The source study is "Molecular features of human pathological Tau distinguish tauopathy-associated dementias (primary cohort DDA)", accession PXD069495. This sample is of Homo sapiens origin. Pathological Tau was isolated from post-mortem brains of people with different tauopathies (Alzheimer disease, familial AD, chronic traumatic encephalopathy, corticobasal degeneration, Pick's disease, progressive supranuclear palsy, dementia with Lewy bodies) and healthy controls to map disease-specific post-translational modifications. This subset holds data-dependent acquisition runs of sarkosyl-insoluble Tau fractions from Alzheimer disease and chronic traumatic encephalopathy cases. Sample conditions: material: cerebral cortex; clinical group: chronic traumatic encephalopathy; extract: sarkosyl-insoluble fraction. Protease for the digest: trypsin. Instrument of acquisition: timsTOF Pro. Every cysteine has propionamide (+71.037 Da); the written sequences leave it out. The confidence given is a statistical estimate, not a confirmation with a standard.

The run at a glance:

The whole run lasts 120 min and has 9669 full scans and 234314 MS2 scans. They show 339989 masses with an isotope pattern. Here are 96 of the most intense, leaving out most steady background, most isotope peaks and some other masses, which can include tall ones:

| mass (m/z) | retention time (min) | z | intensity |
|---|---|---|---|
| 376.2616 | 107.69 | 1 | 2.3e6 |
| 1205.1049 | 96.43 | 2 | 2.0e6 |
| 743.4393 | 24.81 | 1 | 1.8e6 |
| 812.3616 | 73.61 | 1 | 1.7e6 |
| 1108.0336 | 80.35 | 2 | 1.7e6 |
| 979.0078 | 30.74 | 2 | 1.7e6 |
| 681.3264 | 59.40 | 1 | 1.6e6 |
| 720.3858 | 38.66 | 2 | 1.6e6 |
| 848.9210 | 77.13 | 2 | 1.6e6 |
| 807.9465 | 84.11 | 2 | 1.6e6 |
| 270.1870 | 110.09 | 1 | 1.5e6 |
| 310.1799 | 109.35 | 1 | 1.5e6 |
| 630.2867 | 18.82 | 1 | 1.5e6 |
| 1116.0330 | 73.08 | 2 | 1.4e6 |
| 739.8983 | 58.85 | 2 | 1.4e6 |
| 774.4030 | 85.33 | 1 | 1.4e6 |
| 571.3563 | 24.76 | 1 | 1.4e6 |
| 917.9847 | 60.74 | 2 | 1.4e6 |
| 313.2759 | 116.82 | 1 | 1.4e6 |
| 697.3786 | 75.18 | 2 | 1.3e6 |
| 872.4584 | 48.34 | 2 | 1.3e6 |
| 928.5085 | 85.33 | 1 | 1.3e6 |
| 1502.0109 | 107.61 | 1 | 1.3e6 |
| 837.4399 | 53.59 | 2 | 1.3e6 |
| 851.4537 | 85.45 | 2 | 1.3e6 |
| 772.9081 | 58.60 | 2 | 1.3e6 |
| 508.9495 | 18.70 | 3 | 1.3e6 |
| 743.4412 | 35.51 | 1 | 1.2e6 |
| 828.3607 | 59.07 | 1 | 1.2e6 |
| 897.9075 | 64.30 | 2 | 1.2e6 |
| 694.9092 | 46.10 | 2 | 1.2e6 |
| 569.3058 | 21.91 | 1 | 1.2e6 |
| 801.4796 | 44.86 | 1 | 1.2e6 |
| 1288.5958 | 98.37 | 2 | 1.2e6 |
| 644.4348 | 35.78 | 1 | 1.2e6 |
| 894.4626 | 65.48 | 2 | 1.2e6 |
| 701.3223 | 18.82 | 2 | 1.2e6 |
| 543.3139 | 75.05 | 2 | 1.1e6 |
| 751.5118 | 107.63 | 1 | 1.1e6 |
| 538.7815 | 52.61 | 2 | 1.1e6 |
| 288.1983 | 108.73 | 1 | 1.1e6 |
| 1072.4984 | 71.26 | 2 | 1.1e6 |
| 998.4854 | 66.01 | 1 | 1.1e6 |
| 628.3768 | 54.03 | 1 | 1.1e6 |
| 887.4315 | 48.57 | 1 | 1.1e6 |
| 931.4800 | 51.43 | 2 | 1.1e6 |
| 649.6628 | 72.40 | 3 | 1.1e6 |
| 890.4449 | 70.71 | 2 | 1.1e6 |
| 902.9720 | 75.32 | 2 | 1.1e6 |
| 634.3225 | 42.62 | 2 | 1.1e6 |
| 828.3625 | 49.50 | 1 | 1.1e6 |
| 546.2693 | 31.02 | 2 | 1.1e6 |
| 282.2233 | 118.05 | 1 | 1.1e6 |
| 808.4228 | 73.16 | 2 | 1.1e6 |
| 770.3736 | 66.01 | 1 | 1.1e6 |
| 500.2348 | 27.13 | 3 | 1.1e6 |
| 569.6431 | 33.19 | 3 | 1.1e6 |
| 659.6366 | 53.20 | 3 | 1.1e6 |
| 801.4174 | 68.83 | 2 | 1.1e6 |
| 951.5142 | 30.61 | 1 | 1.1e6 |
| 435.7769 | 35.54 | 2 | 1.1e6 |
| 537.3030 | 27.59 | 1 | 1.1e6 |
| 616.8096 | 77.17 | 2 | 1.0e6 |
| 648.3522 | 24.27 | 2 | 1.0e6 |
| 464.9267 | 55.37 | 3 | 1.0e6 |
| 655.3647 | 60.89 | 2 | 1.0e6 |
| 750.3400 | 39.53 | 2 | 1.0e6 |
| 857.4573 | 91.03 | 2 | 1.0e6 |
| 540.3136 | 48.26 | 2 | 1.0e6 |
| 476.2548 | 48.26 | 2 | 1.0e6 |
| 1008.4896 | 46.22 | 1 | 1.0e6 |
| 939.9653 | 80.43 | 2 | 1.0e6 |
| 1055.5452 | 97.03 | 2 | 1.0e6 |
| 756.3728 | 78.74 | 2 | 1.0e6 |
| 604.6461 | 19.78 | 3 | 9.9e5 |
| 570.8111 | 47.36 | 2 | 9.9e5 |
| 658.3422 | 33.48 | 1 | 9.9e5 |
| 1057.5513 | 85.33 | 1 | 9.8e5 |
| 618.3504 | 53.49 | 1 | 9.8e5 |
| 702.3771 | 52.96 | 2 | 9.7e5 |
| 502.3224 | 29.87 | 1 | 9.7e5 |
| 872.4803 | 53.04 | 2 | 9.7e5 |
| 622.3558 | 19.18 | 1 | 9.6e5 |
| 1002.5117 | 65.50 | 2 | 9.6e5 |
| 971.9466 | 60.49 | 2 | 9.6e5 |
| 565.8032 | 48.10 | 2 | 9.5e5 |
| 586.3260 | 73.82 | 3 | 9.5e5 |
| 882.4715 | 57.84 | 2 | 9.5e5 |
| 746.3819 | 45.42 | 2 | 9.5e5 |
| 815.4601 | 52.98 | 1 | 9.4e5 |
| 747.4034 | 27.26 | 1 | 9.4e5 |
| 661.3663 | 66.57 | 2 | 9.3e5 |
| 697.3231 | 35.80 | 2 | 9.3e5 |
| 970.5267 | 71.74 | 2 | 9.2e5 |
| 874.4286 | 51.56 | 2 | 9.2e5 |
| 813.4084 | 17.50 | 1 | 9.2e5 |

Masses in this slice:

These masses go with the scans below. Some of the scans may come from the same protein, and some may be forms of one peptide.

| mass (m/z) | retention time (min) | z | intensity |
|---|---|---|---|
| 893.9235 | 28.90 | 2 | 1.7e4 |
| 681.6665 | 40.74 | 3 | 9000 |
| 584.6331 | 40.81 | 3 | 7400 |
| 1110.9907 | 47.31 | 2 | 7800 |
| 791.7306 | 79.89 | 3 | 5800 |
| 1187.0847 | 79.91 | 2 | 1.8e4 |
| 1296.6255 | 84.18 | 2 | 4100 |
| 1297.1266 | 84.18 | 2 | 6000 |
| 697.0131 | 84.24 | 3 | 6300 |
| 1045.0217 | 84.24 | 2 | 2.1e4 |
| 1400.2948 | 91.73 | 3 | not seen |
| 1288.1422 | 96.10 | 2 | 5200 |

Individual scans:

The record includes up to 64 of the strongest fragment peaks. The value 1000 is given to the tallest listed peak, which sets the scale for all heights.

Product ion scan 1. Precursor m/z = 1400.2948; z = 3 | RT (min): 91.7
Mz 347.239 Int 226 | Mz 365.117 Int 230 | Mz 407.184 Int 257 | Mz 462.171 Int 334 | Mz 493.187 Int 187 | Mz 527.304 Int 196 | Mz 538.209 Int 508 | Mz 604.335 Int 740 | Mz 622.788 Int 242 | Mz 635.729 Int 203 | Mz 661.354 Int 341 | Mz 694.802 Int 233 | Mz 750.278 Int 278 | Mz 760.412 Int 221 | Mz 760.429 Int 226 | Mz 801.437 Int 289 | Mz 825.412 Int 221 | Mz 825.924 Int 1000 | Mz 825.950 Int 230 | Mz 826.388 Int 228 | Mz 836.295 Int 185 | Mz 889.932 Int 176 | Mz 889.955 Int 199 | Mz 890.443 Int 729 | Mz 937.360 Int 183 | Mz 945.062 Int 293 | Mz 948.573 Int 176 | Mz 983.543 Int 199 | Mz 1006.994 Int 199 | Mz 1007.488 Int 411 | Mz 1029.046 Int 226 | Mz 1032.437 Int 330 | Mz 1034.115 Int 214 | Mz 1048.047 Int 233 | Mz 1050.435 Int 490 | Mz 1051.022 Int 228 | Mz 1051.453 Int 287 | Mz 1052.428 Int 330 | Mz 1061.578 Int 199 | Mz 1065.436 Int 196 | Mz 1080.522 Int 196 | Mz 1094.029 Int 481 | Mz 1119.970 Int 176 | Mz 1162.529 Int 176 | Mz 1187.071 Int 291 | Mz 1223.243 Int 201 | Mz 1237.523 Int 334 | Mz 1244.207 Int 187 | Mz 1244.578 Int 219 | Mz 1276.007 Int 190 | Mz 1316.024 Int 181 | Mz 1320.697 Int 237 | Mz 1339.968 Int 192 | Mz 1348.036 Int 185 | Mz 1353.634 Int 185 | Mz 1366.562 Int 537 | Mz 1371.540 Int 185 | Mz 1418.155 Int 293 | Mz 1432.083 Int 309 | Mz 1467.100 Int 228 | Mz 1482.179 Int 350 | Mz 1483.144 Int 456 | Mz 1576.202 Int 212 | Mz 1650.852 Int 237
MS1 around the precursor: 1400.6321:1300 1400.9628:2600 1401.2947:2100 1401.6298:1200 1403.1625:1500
Labelled peaks: 604.335 is y5, 661.354 is y6, 760.412 is y7, 1061.578 is y10, 1320.697 is y13, 825.412 is y16^2+, 889.955 is y17^2+, 1006.994 is y19^2+, 1094.029 is y21^2+, 1187.071 is y23^2+, 1244.578 is y24^2+, 1482.179 is y28^2+, 836.295 is b7, 937.360 is b8, 1050.435 is b9, 1032.437 is b9-H2O, 1007.488 is y19^2+ M+1
Sequences that fit:
1. M[+15.9949]ESQQESTLWEMQSDSVSSSFEPTMSATTTVVGEQISK (90%)

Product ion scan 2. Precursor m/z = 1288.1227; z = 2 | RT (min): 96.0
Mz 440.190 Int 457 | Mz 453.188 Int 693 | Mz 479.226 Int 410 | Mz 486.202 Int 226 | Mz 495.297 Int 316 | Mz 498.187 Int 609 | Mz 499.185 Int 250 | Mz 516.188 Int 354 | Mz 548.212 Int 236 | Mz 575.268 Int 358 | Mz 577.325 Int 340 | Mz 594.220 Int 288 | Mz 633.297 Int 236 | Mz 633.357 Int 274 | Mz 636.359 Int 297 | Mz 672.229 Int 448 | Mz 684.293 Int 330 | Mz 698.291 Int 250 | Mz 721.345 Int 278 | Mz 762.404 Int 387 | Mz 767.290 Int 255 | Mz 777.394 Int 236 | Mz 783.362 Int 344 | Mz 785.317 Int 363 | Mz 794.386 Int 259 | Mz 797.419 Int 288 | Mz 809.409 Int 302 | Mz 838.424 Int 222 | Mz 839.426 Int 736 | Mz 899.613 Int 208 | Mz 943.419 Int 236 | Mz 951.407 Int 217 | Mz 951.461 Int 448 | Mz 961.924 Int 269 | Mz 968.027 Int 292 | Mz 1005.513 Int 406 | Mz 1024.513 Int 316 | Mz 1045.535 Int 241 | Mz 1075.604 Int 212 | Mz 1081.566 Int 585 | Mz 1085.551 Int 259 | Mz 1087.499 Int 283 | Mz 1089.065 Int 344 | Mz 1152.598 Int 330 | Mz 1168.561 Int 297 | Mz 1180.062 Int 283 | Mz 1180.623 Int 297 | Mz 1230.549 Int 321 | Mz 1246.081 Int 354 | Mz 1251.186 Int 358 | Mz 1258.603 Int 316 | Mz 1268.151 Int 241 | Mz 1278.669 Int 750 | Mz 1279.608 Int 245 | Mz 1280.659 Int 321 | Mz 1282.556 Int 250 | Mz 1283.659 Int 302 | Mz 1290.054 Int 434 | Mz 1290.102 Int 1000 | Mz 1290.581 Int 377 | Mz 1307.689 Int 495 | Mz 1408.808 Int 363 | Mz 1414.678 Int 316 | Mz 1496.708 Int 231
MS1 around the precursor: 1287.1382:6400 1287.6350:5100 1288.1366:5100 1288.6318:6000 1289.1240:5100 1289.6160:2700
Labelled peaks: 577.325 is y5, 839.426 is y7, 1307.689 is y11, 1045.535 is y19^2+, 486.202 is b4, 698.291 is b6, 785.317 is b7, 767.290 is b7-H2O, 1279.608 is p-NH3^2+
Sequences that fit:
1. [-17.0265]-QISCPDSSEPAVQVQLDFSTLTR (90%)

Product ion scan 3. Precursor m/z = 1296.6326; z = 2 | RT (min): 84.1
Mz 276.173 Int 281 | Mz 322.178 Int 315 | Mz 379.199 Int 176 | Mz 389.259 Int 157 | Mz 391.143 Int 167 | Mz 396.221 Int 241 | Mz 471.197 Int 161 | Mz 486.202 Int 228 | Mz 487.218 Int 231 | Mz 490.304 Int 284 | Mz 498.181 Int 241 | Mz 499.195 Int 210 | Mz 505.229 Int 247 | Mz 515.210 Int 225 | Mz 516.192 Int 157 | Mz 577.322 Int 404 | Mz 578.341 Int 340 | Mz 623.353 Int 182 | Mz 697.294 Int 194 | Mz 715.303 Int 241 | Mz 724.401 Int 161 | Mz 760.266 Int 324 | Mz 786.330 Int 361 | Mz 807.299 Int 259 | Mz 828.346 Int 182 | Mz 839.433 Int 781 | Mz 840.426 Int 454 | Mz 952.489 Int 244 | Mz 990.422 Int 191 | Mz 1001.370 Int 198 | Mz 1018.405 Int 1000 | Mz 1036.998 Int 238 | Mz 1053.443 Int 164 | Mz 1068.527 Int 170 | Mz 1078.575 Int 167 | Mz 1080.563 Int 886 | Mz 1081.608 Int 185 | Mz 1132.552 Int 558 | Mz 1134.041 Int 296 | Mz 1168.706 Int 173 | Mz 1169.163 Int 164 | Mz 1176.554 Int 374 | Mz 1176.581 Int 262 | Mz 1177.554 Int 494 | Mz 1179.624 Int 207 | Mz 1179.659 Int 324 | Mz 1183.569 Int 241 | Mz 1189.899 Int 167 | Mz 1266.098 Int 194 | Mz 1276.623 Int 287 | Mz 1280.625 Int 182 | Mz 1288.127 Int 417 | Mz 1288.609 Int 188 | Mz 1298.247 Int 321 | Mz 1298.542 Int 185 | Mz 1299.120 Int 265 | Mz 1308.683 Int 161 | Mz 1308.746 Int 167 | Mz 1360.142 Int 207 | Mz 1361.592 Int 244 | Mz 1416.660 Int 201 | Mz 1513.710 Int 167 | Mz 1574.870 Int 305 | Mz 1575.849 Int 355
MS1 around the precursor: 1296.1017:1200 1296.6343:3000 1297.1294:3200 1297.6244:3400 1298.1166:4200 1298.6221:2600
Compared with scan 2, the neutral mass is about 17.02 Da heavier. The peaks in common include that scan's y5 and y7. Moved by the same mass: scan 2's b6 to 715.303.
Labelled peaks: 490.304 is y4, 577.322 is y5, 724.401 is y6, 839.433 is y7, 1080.563 is y9, 1179.624 is y10, 1574.870 is y14, 1132.552 is y20^2+, 715.303 is b6, 1018.405 is b9, 1036.998 is y19-NH3^2+, 486.202 is b4-NH3, 697.294 is b6-H2O, 1001.370 is b9-NH3, 990.422 is a9, 1288.127 is p-NH3^2+, 396.221 is internal PAVQ, 516.192 is internal PDSSE, 623.353 is internal PAVQVQ
Sequences that fit:
1. QISCPDSSEPAVQVQLDFSTLTR (90%)

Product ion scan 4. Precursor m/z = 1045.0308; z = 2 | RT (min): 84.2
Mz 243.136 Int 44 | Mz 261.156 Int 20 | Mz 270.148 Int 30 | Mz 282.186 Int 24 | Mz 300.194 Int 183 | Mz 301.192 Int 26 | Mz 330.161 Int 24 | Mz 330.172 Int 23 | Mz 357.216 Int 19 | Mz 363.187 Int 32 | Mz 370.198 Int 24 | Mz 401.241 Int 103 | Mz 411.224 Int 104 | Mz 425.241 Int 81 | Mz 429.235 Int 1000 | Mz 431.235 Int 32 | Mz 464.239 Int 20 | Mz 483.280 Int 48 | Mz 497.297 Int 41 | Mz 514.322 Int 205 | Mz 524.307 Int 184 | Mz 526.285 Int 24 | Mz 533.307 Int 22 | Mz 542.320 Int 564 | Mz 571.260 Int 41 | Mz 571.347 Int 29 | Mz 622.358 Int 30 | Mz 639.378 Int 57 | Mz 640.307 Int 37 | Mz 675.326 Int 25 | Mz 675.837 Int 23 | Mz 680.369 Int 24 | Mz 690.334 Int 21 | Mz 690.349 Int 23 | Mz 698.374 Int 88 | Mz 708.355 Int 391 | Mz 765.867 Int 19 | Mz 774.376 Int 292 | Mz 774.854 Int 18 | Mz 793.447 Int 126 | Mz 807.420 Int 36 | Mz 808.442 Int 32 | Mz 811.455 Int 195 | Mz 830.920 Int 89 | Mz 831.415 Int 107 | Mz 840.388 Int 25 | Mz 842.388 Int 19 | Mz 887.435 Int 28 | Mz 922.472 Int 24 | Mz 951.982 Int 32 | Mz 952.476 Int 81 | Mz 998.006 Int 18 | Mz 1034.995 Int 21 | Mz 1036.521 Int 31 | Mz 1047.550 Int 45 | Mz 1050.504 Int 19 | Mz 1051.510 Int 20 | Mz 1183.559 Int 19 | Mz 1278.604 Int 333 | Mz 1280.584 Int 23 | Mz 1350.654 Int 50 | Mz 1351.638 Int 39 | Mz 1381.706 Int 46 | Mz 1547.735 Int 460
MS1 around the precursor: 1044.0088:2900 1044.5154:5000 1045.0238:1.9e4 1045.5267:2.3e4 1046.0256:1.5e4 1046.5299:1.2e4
Labelled peaks: 363.187 is y3, 464.239 is y4, 708.355 is y6, 807.420 is y7, 1050.504 is y9, 1278.604 is y11, 675.326 is y12^2+, 1547.735 is y14, 774.376 is y14^2+, 830.920 is y15^2+, 951.982 is y17^2+, 300.194 is b3, 429.235 is b4, 542.320 is b5, 639.378 is b6, 811.455 is b8, 1381.706 is b13, 690.349 is y6-H2O, 765.867 is y14-NH3^2+, 282.186 is b3-H2O, 411.224 is b4-H2O, 524.307 is b5-H2O, 793.447 is b8-H2O, 401.241 is a4, 514.322 is a5, 1036.521 is p-NH3^2+, 243.136 is internal IE, 270.148 is internal PTA, 571.260 is internal PMENV, 831.415 is y15^2+ M+1, 1051.510 is y9 M+1
Sequences that fit:
1. SVIEIPTAPMENVPFTESK (99%)

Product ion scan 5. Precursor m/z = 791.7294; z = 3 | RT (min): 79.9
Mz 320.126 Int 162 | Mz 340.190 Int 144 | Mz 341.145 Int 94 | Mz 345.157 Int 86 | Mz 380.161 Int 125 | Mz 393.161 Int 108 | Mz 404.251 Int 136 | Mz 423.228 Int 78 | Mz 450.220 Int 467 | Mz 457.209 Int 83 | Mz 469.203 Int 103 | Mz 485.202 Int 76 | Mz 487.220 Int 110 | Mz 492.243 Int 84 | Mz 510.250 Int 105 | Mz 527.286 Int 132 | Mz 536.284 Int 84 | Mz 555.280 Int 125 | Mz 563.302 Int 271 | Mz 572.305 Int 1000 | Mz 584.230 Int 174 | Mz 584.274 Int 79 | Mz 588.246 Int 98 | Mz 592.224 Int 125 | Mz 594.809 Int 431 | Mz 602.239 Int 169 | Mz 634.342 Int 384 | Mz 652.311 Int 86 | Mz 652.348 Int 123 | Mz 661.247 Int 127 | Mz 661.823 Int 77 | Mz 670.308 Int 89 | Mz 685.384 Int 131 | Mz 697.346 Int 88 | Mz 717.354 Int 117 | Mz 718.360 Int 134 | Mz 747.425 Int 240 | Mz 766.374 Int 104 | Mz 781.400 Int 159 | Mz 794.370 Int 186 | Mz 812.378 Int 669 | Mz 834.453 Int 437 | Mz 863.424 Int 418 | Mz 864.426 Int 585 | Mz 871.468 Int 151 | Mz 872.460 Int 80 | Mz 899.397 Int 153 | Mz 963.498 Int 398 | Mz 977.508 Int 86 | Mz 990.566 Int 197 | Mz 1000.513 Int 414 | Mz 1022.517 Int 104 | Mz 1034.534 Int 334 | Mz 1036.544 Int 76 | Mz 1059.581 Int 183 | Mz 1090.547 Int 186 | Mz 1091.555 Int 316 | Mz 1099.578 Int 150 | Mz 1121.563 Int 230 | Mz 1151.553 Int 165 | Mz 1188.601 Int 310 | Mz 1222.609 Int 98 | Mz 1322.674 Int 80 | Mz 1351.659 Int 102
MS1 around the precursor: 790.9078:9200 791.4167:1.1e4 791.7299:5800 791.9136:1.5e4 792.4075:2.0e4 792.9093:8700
Labelled peaks: 450.220 is y4, 563.302 is y5, 634.342 is y6, 747.425 is y7, 834.453 is y8, 963.498 is y9, 1034.534 is y10, 1121.563 is y11, 1222.609 is y12, 1351.659 is y13, 781.400 is y15^2+, 487.220 is b6, 602.239 is b7, 812.378 is b9, 1022.517 is b11, 1151.553 is b12, 341.145 is b4-H2O, 469.203 is b6-H2O, 584.230 is b7-H2O, 794.370 is b9-H2O
Sequences that fit:
1. EGATGADPLPLETSAESLALSESK (99%)

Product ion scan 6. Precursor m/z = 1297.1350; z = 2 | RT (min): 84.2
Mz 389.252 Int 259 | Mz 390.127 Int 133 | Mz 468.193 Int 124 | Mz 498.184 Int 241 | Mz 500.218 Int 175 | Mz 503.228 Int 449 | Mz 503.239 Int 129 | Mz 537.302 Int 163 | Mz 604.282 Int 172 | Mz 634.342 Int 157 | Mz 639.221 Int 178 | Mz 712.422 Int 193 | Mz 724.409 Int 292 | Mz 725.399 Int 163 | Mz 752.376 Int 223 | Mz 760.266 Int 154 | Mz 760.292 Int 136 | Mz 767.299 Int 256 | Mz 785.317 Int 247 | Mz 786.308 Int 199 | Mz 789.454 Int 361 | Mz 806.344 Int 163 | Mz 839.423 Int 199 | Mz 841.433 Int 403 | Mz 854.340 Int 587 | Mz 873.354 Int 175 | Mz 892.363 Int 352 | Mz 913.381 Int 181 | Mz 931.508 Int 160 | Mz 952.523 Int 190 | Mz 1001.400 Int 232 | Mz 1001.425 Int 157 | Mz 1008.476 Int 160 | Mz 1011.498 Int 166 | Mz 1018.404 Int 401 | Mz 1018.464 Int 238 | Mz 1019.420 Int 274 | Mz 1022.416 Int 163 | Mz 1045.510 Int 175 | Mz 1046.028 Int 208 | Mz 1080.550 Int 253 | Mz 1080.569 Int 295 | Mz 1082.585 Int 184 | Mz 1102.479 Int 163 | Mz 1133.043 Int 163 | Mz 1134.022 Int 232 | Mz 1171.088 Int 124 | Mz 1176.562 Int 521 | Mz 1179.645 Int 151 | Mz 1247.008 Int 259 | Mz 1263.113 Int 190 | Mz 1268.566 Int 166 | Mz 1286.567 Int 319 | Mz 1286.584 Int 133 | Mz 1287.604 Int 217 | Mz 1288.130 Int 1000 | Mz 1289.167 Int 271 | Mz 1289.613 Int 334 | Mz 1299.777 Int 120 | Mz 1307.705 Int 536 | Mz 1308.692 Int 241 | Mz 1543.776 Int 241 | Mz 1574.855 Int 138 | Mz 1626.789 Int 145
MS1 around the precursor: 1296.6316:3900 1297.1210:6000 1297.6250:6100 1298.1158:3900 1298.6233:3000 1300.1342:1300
Labelled peaks: no ion series assigned
Sequences that fit: none found

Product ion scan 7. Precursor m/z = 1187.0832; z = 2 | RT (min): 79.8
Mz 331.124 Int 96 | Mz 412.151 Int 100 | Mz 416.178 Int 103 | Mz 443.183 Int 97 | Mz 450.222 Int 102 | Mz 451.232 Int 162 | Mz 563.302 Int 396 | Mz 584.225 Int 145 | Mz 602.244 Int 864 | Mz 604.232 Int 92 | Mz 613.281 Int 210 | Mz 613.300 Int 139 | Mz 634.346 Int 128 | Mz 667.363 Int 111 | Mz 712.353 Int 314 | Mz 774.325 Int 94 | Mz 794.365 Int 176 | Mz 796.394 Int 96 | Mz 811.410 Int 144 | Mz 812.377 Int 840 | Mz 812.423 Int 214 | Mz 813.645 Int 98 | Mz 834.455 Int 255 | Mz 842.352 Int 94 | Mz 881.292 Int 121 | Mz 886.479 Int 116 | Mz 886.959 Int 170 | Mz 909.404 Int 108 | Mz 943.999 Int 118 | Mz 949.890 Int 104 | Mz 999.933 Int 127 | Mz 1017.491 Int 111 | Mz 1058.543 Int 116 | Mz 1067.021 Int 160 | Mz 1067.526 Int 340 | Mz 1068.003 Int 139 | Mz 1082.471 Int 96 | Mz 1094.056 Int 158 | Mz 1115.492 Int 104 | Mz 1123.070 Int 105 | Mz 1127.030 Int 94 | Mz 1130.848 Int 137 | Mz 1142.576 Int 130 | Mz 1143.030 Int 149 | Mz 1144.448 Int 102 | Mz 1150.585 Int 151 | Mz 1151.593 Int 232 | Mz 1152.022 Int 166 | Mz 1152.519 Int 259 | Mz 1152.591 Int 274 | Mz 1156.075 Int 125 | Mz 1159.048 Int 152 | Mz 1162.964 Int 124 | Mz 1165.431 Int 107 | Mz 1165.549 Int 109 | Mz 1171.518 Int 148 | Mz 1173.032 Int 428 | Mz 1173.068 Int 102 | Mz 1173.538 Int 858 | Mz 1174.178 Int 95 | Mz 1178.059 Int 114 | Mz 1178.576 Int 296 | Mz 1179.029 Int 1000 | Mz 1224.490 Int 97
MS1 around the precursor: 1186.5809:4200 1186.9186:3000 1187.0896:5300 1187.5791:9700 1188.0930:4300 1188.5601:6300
Same neutral mass as scan 5, in a different charge state and at about the same time. Recurring here: that scan's b7, b9, y4, y5, y6 and y8.
Labelled peaks: 450.222 is y4, 563.302 is y5, 634.346 is y6, 834.455 is y8, 886.479 is y17^2+, 943.999 is y18^2+, 1058.543 is y21^2+, 1094.056 is y22^2+, 416.178 is b5, 602.244 is b7, 812.377 is b9, 1017.491 is y10-NH3, 584.225 is b7-H2O, 794.365 is b9-H2O, 1178.059 is p-H2O^2+, 1178.576 is p-NH3^2+
Sequences that fit:
1. EGATGADPLPLETSAESLALSESK (90%)

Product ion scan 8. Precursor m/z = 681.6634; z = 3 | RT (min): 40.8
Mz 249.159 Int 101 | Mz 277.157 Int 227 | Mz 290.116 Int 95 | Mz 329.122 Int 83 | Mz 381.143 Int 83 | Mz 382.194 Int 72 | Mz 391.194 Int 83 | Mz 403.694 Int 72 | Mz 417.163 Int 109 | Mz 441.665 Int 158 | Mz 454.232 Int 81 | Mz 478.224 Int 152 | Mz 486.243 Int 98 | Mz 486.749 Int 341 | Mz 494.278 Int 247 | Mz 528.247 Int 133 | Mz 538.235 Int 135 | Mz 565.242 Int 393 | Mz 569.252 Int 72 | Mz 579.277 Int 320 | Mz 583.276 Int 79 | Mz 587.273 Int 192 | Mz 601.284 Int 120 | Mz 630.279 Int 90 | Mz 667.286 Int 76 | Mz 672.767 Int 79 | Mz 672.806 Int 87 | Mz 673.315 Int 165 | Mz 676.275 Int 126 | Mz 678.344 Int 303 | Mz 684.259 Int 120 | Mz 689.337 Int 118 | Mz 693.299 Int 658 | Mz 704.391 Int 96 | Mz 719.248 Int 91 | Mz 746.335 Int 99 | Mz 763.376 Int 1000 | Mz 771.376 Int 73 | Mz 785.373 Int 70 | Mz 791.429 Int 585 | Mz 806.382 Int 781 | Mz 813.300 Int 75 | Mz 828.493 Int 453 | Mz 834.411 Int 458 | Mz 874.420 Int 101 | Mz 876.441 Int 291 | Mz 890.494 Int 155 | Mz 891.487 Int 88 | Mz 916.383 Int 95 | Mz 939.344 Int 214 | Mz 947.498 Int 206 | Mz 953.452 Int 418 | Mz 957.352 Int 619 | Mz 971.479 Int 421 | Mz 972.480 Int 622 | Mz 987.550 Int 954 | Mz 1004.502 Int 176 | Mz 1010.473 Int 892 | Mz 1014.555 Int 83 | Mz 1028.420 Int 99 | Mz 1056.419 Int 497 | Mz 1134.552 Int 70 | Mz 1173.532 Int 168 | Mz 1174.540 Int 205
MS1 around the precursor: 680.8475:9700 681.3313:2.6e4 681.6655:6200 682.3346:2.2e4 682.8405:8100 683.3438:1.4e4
Labelled peaks: 391.194 is y3, 478.224 is y4, 579.277 is y5, 678.344 is y6, 791.429 is y7, 890.494 is y8, 987.550 is y9, 494.278 is y9^2+, 874.420 is y17^2+, 953.452 is y19^2+, 684.259 is b7, 813.300 is b8, 957.352 is b10, 1056.419 is b11, 441.665 is b9-H2O^2+, 939.344 is b10-H2O
Sequences that fit:
1. HTGSGEDESGVPVLVTSESR (99%)

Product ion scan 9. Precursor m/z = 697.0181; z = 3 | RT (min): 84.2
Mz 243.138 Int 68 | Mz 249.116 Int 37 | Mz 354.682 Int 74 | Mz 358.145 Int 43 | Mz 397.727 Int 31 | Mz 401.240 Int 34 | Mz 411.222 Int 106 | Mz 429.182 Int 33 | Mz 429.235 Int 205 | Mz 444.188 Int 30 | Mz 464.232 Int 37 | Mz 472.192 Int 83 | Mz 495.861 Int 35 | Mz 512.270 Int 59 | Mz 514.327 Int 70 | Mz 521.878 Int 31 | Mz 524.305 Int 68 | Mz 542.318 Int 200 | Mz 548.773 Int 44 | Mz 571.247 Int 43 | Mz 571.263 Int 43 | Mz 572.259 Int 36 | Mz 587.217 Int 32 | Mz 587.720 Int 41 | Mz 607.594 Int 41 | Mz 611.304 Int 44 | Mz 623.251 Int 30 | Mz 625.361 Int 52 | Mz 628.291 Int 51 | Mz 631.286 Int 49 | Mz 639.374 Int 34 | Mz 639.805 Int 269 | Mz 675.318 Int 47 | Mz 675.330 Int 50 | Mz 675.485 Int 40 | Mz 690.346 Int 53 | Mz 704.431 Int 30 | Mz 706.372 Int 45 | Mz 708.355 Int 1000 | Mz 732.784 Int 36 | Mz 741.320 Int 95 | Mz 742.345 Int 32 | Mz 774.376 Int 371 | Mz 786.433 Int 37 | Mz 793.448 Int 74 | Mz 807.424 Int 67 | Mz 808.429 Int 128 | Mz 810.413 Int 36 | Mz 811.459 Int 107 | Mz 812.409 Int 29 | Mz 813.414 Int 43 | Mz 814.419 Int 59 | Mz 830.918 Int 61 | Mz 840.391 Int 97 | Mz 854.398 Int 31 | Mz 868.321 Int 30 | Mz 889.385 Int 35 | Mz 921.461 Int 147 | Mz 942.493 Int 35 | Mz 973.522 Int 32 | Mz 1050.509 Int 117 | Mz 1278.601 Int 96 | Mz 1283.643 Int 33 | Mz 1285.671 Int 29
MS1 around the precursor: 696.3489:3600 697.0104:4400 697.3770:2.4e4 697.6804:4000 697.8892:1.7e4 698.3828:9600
Same neutral mass as scan 4, at another charge and at about the same time. Shared peaks include scan 4's y4, y6, y7, y9, y11, y12^2+, y14^2+ and y15^2+.
Labelled peaks: 464.232 is y4, 611.304 is y5, 708.355 is y6, 354.682 is y6^2+, 807.424 is y7, 921.461 is y8, 1050.509 is y9, 1278.601 is y11, 639.805 is y11^2+, 675.330 is y12^2+, 774.376 is y14^2+, 830.918 is y15^2+, 429.235 is b4, 542.318 is b5, 639.374 is b6, 811.459 is b8, 690.346 is y6-H2O, 631.286 is y11-NH3^2+, 411.222 is b4-H2O, 524.305 is b5-H2O, 793.448 is b8-H2O, 401.240 is a4, 514.327 is a5, 358.145 is internal PME, 429.182 is internal APME
Sequences that fit:
1. SVIEIPTAPMENVPFTESK (99%)

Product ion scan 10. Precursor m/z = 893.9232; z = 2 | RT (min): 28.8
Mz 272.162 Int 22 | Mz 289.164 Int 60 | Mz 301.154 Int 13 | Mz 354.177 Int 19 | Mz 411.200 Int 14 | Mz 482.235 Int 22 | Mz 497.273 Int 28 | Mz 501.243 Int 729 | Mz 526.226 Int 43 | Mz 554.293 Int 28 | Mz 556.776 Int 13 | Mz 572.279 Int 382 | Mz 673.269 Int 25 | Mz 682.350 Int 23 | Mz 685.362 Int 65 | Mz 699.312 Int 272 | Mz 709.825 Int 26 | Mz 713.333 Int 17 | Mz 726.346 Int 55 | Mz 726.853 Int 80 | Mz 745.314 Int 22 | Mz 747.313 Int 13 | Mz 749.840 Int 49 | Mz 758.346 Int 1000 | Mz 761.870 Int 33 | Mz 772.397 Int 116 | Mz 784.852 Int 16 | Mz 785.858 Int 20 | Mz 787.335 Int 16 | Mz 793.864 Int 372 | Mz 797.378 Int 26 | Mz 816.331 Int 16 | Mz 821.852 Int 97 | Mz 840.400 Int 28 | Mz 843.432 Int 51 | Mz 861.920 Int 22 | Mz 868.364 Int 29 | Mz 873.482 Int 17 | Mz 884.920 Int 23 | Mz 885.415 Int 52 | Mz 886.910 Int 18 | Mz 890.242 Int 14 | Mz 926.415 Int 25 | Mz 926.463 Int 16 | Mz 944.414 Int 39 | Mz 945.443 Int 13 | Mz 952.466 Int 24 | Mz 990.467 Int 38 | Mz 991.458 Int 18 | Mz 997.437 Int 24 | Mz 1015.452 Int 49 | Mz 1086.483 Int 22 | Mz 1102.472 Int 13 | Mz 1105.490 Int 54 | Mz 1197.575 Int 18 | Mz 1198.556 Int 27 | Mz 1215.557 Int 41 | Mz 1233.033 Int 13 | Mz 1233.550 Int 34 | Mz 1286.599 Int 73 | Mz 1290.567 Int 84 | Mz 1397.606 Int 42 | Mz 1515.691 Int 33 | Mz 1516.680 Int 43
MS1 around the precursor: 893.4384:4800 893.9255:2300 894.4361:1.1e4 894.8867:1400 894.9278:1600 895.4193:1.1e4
Labelled peaks: 289.164 is y2, 501.243 is y4, 572.279 is y5, 685.362 is y6, 772.397 is y7, 843.432 is y8, 990.467 is y9, 1105.490 is y10, 1233.550 is y11, 1290.567 is y12, 709.825 is y13^2+, 1515.691 is y14, 758.346 is y14^2+, 793.864 is y15^2+, 272.162 is b3, 497.273 is b5, 554.293 is b6, 682.350 is b7, 797.378 is b8, 944.414 is b9, 1015.452 is b10, 1102.472 is b11, 1215.557 is b12, 1286.599 is b13, 926.463 is y9-CH4SO, 726.346 is y14-CH4SO^2+, 749.840 is y14-NH3^2+, 761.870 is y15-CH4SO^2+, 784.852 is y15-H2O^2+, 926.415 is b9-H2O, 997.437 is b10-H2O, 1197.575 is b12-H2O, 1198.556 is b12-NH3, 861.920 is p-CH4SO^2+, 884.920 is p-H2O^2+, 885.415 is p-NH3^2+, 354.177 is internal APQG, 411.200 is internal PQGQ, 526.226 is internal PQGQD, 726.853 is y14-CH4SO^2+ M+1
Sequences that fit:
1. TVAPQGQDM[+15.9949]ASIAPDNR (99%)

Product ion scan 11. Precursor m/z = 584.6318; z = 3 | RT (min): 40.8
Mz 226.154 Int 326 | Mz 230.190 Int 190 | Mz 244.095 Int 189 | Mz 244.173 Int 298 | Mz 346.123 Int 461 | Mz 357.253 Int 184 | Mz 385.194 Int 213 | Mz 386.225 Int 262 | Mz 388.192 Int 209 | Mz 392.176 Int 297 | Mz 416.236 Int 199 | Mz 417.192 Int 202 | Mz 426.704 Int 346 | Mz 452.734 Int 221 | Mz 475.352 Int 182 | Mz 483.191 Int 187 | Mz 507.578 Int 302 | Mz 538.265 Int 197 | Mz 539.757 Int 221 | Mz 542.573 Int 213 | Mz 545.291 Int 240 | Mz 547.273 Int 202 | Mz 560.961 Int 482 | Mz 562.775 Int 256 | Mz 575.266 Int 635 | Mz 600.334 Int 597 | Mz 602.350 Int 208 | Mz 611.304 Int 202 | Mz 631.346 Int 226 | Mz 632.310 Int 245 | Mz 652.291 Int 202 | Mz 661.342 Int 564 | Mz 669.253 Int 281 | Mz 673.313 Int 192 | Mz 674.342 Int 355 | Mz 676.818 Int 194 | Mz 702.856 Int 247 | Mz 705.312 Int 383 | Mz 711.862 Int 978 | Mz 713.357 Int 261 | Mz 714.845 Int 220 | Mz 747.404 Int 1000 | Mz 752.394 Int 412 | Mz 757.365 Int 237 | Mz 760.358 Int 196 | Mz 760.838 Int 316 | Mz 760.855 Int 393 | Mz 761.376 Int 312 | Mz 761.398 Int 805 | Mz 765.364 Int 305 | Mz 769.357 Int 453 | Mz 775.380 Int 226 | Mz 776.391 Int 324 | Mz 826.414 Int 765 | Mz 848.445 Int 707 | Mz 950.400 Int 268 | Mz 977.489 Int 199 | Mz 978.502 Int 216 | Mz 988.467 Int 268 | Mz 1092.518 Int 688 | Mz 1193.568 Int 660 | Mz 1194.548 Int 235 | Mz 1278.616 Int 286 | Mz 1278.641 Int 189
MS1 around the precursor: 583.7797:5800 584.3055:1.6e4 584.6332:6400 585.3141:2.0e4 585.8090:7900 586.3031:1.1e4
Labelled peaks: 357.253 is y3, 600.334 is y5, 747.404 is y6, 848.445 is y7, 977.489 is y8, 1092.518 is y9, 1193.568 is y10, 661.342 is y11^2+, 711.862 is y12^2+, 761.398 is y13^2+, 775.380 is b7, 388.192 is b7^2+, 226.154 is y2-H2O, 702.856 is y12-H2O^2+, 752.394 is y13-H2O^2+, 757.365 is b7-H2O, 988.467 is b9-NH3, 346.123 is internal TDE
Sequences that fit:
1. TEVTKTDETFENLPK (99%)

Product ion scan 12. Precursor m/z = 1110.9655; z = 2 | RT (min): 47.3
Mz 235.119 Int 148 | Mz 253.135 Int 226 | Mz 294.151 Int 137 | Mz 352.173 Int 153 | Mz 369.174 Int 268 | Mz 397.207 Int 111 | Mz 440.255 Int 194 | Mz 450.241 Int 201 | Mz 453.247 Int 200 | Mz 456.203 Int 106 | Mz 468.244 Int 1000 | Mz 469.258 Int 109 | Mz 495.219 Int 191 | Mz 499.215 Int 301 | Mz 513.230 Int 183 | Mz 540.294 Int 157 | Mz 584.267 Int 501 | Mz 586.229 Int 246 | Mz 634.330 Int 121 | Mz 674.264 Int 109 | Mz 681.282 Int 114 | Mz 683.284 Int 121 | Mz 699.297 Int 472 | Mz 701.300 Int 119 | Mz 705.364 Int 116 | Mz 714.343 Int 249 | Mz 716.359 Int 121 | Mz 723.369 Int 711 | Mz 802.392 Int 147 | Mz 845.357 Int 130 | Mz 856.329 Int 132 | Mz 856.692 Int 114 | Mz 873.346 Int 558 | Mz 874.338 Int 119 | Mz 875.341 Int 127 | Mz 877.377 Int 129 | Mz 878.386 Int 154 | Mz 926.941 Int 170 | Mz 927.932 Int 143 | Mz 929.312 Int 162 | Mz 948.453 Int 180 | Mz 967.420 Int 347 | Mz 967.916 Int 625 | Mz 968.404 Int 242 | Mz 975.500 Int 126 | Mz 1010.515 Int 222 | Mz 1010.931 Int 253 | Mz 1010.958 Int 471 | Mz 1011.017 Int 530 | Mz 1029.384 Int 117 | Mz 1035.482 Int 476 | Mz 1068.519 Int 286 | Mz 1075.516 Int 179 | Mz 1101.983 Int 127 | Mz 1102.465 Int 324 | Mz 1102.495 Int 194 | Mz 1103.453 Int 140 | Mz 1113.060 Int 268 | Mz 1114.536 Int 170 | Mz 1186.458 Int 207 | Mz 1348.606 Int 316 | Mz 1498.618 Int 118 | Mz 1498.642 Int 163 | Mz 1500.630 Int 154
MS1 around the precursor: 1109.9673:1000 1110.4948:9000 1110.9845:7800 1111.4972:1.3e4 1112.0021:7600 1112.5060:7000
Labelled peaks: 453.247 is y4, 714.343 is y7, 948.453 is y9, 1035.482 is y10, 1348.606 is y13, 967.420 is y18^2+, 1010.931 is y19^2+, 513.230 is b5, 584.267 is b6, 699.297 is b7, 873.346 is b8, 1186.458 is b11, 235.119 is y2-H2O, 495.219 is b5-H2O, 681.282 is b7-H2O, 856.329 is b8-NH3, 1101.983 is p-H2O^2+, 1102.465 is p-NH3^2+, 586.229 is internal PQADC, 683.284 is internal PQADCP, 967.916 is y18^2+ M+1, 1102.495 is p-H2O^2+ M+1
Sequences that fit:
1. AESPQADCPSESFSSSSSLPH (99%)

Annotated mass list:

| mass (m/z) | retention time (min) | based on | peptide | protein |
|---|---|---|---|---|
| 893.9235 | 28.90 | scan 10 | TVAPQGQDM[+15.9949]ASIAPDNR | ANK2 |
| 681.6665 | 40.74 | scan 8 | HTGSGEDESGVPVLVTSESR | ANK2 |
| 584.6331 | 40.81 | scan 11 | TEVTKTDETFENLPK | ANK2 |
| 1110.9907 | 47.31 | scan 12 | AESPQADCPSESFSSSSSLPH | ANK2 |
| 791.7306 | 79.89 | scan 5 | EGATGADPLPLETSAESLALSESK | ANK2 |
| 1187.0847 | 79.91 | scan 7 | EGATGADPLPLETSAESLALSESK | ANK2 |
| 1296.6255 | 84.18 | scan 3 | QISCPDSSEPAVQVQLDFSTLTR | ANK2 |
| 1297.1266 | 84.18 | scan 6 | unassigned | - |
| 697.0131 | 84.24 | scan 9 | SVIEIPTAPMENVPFTESK | ANK2 |
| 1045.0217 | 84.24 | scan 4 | SVIEIPTAPMENVPFTESK | ANK2 |
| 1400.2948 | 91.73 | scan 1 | M[+15.9949]ESQQESTLWEMQSDSVSSSFEPTMSATTTVVGEQISK | ANK2 |
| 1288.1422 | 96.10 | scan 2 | [-17.0265]-QISCPDSSEPAVQVQLDFSTLTR | ANK2 |

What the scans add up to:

- Scans 1, 2, 3, 4, 5, 7, 8, 9, 10, 11 and 12: 8 peptides of Ankyrin-2 (ANK2, Q01484). These scans cover residues 2639-2658, 2832-2852, 2874-2888, 2995-3032, 3149-3172, 3241-3263, 3283-3301 and 3371-3387 of its 3957 residues.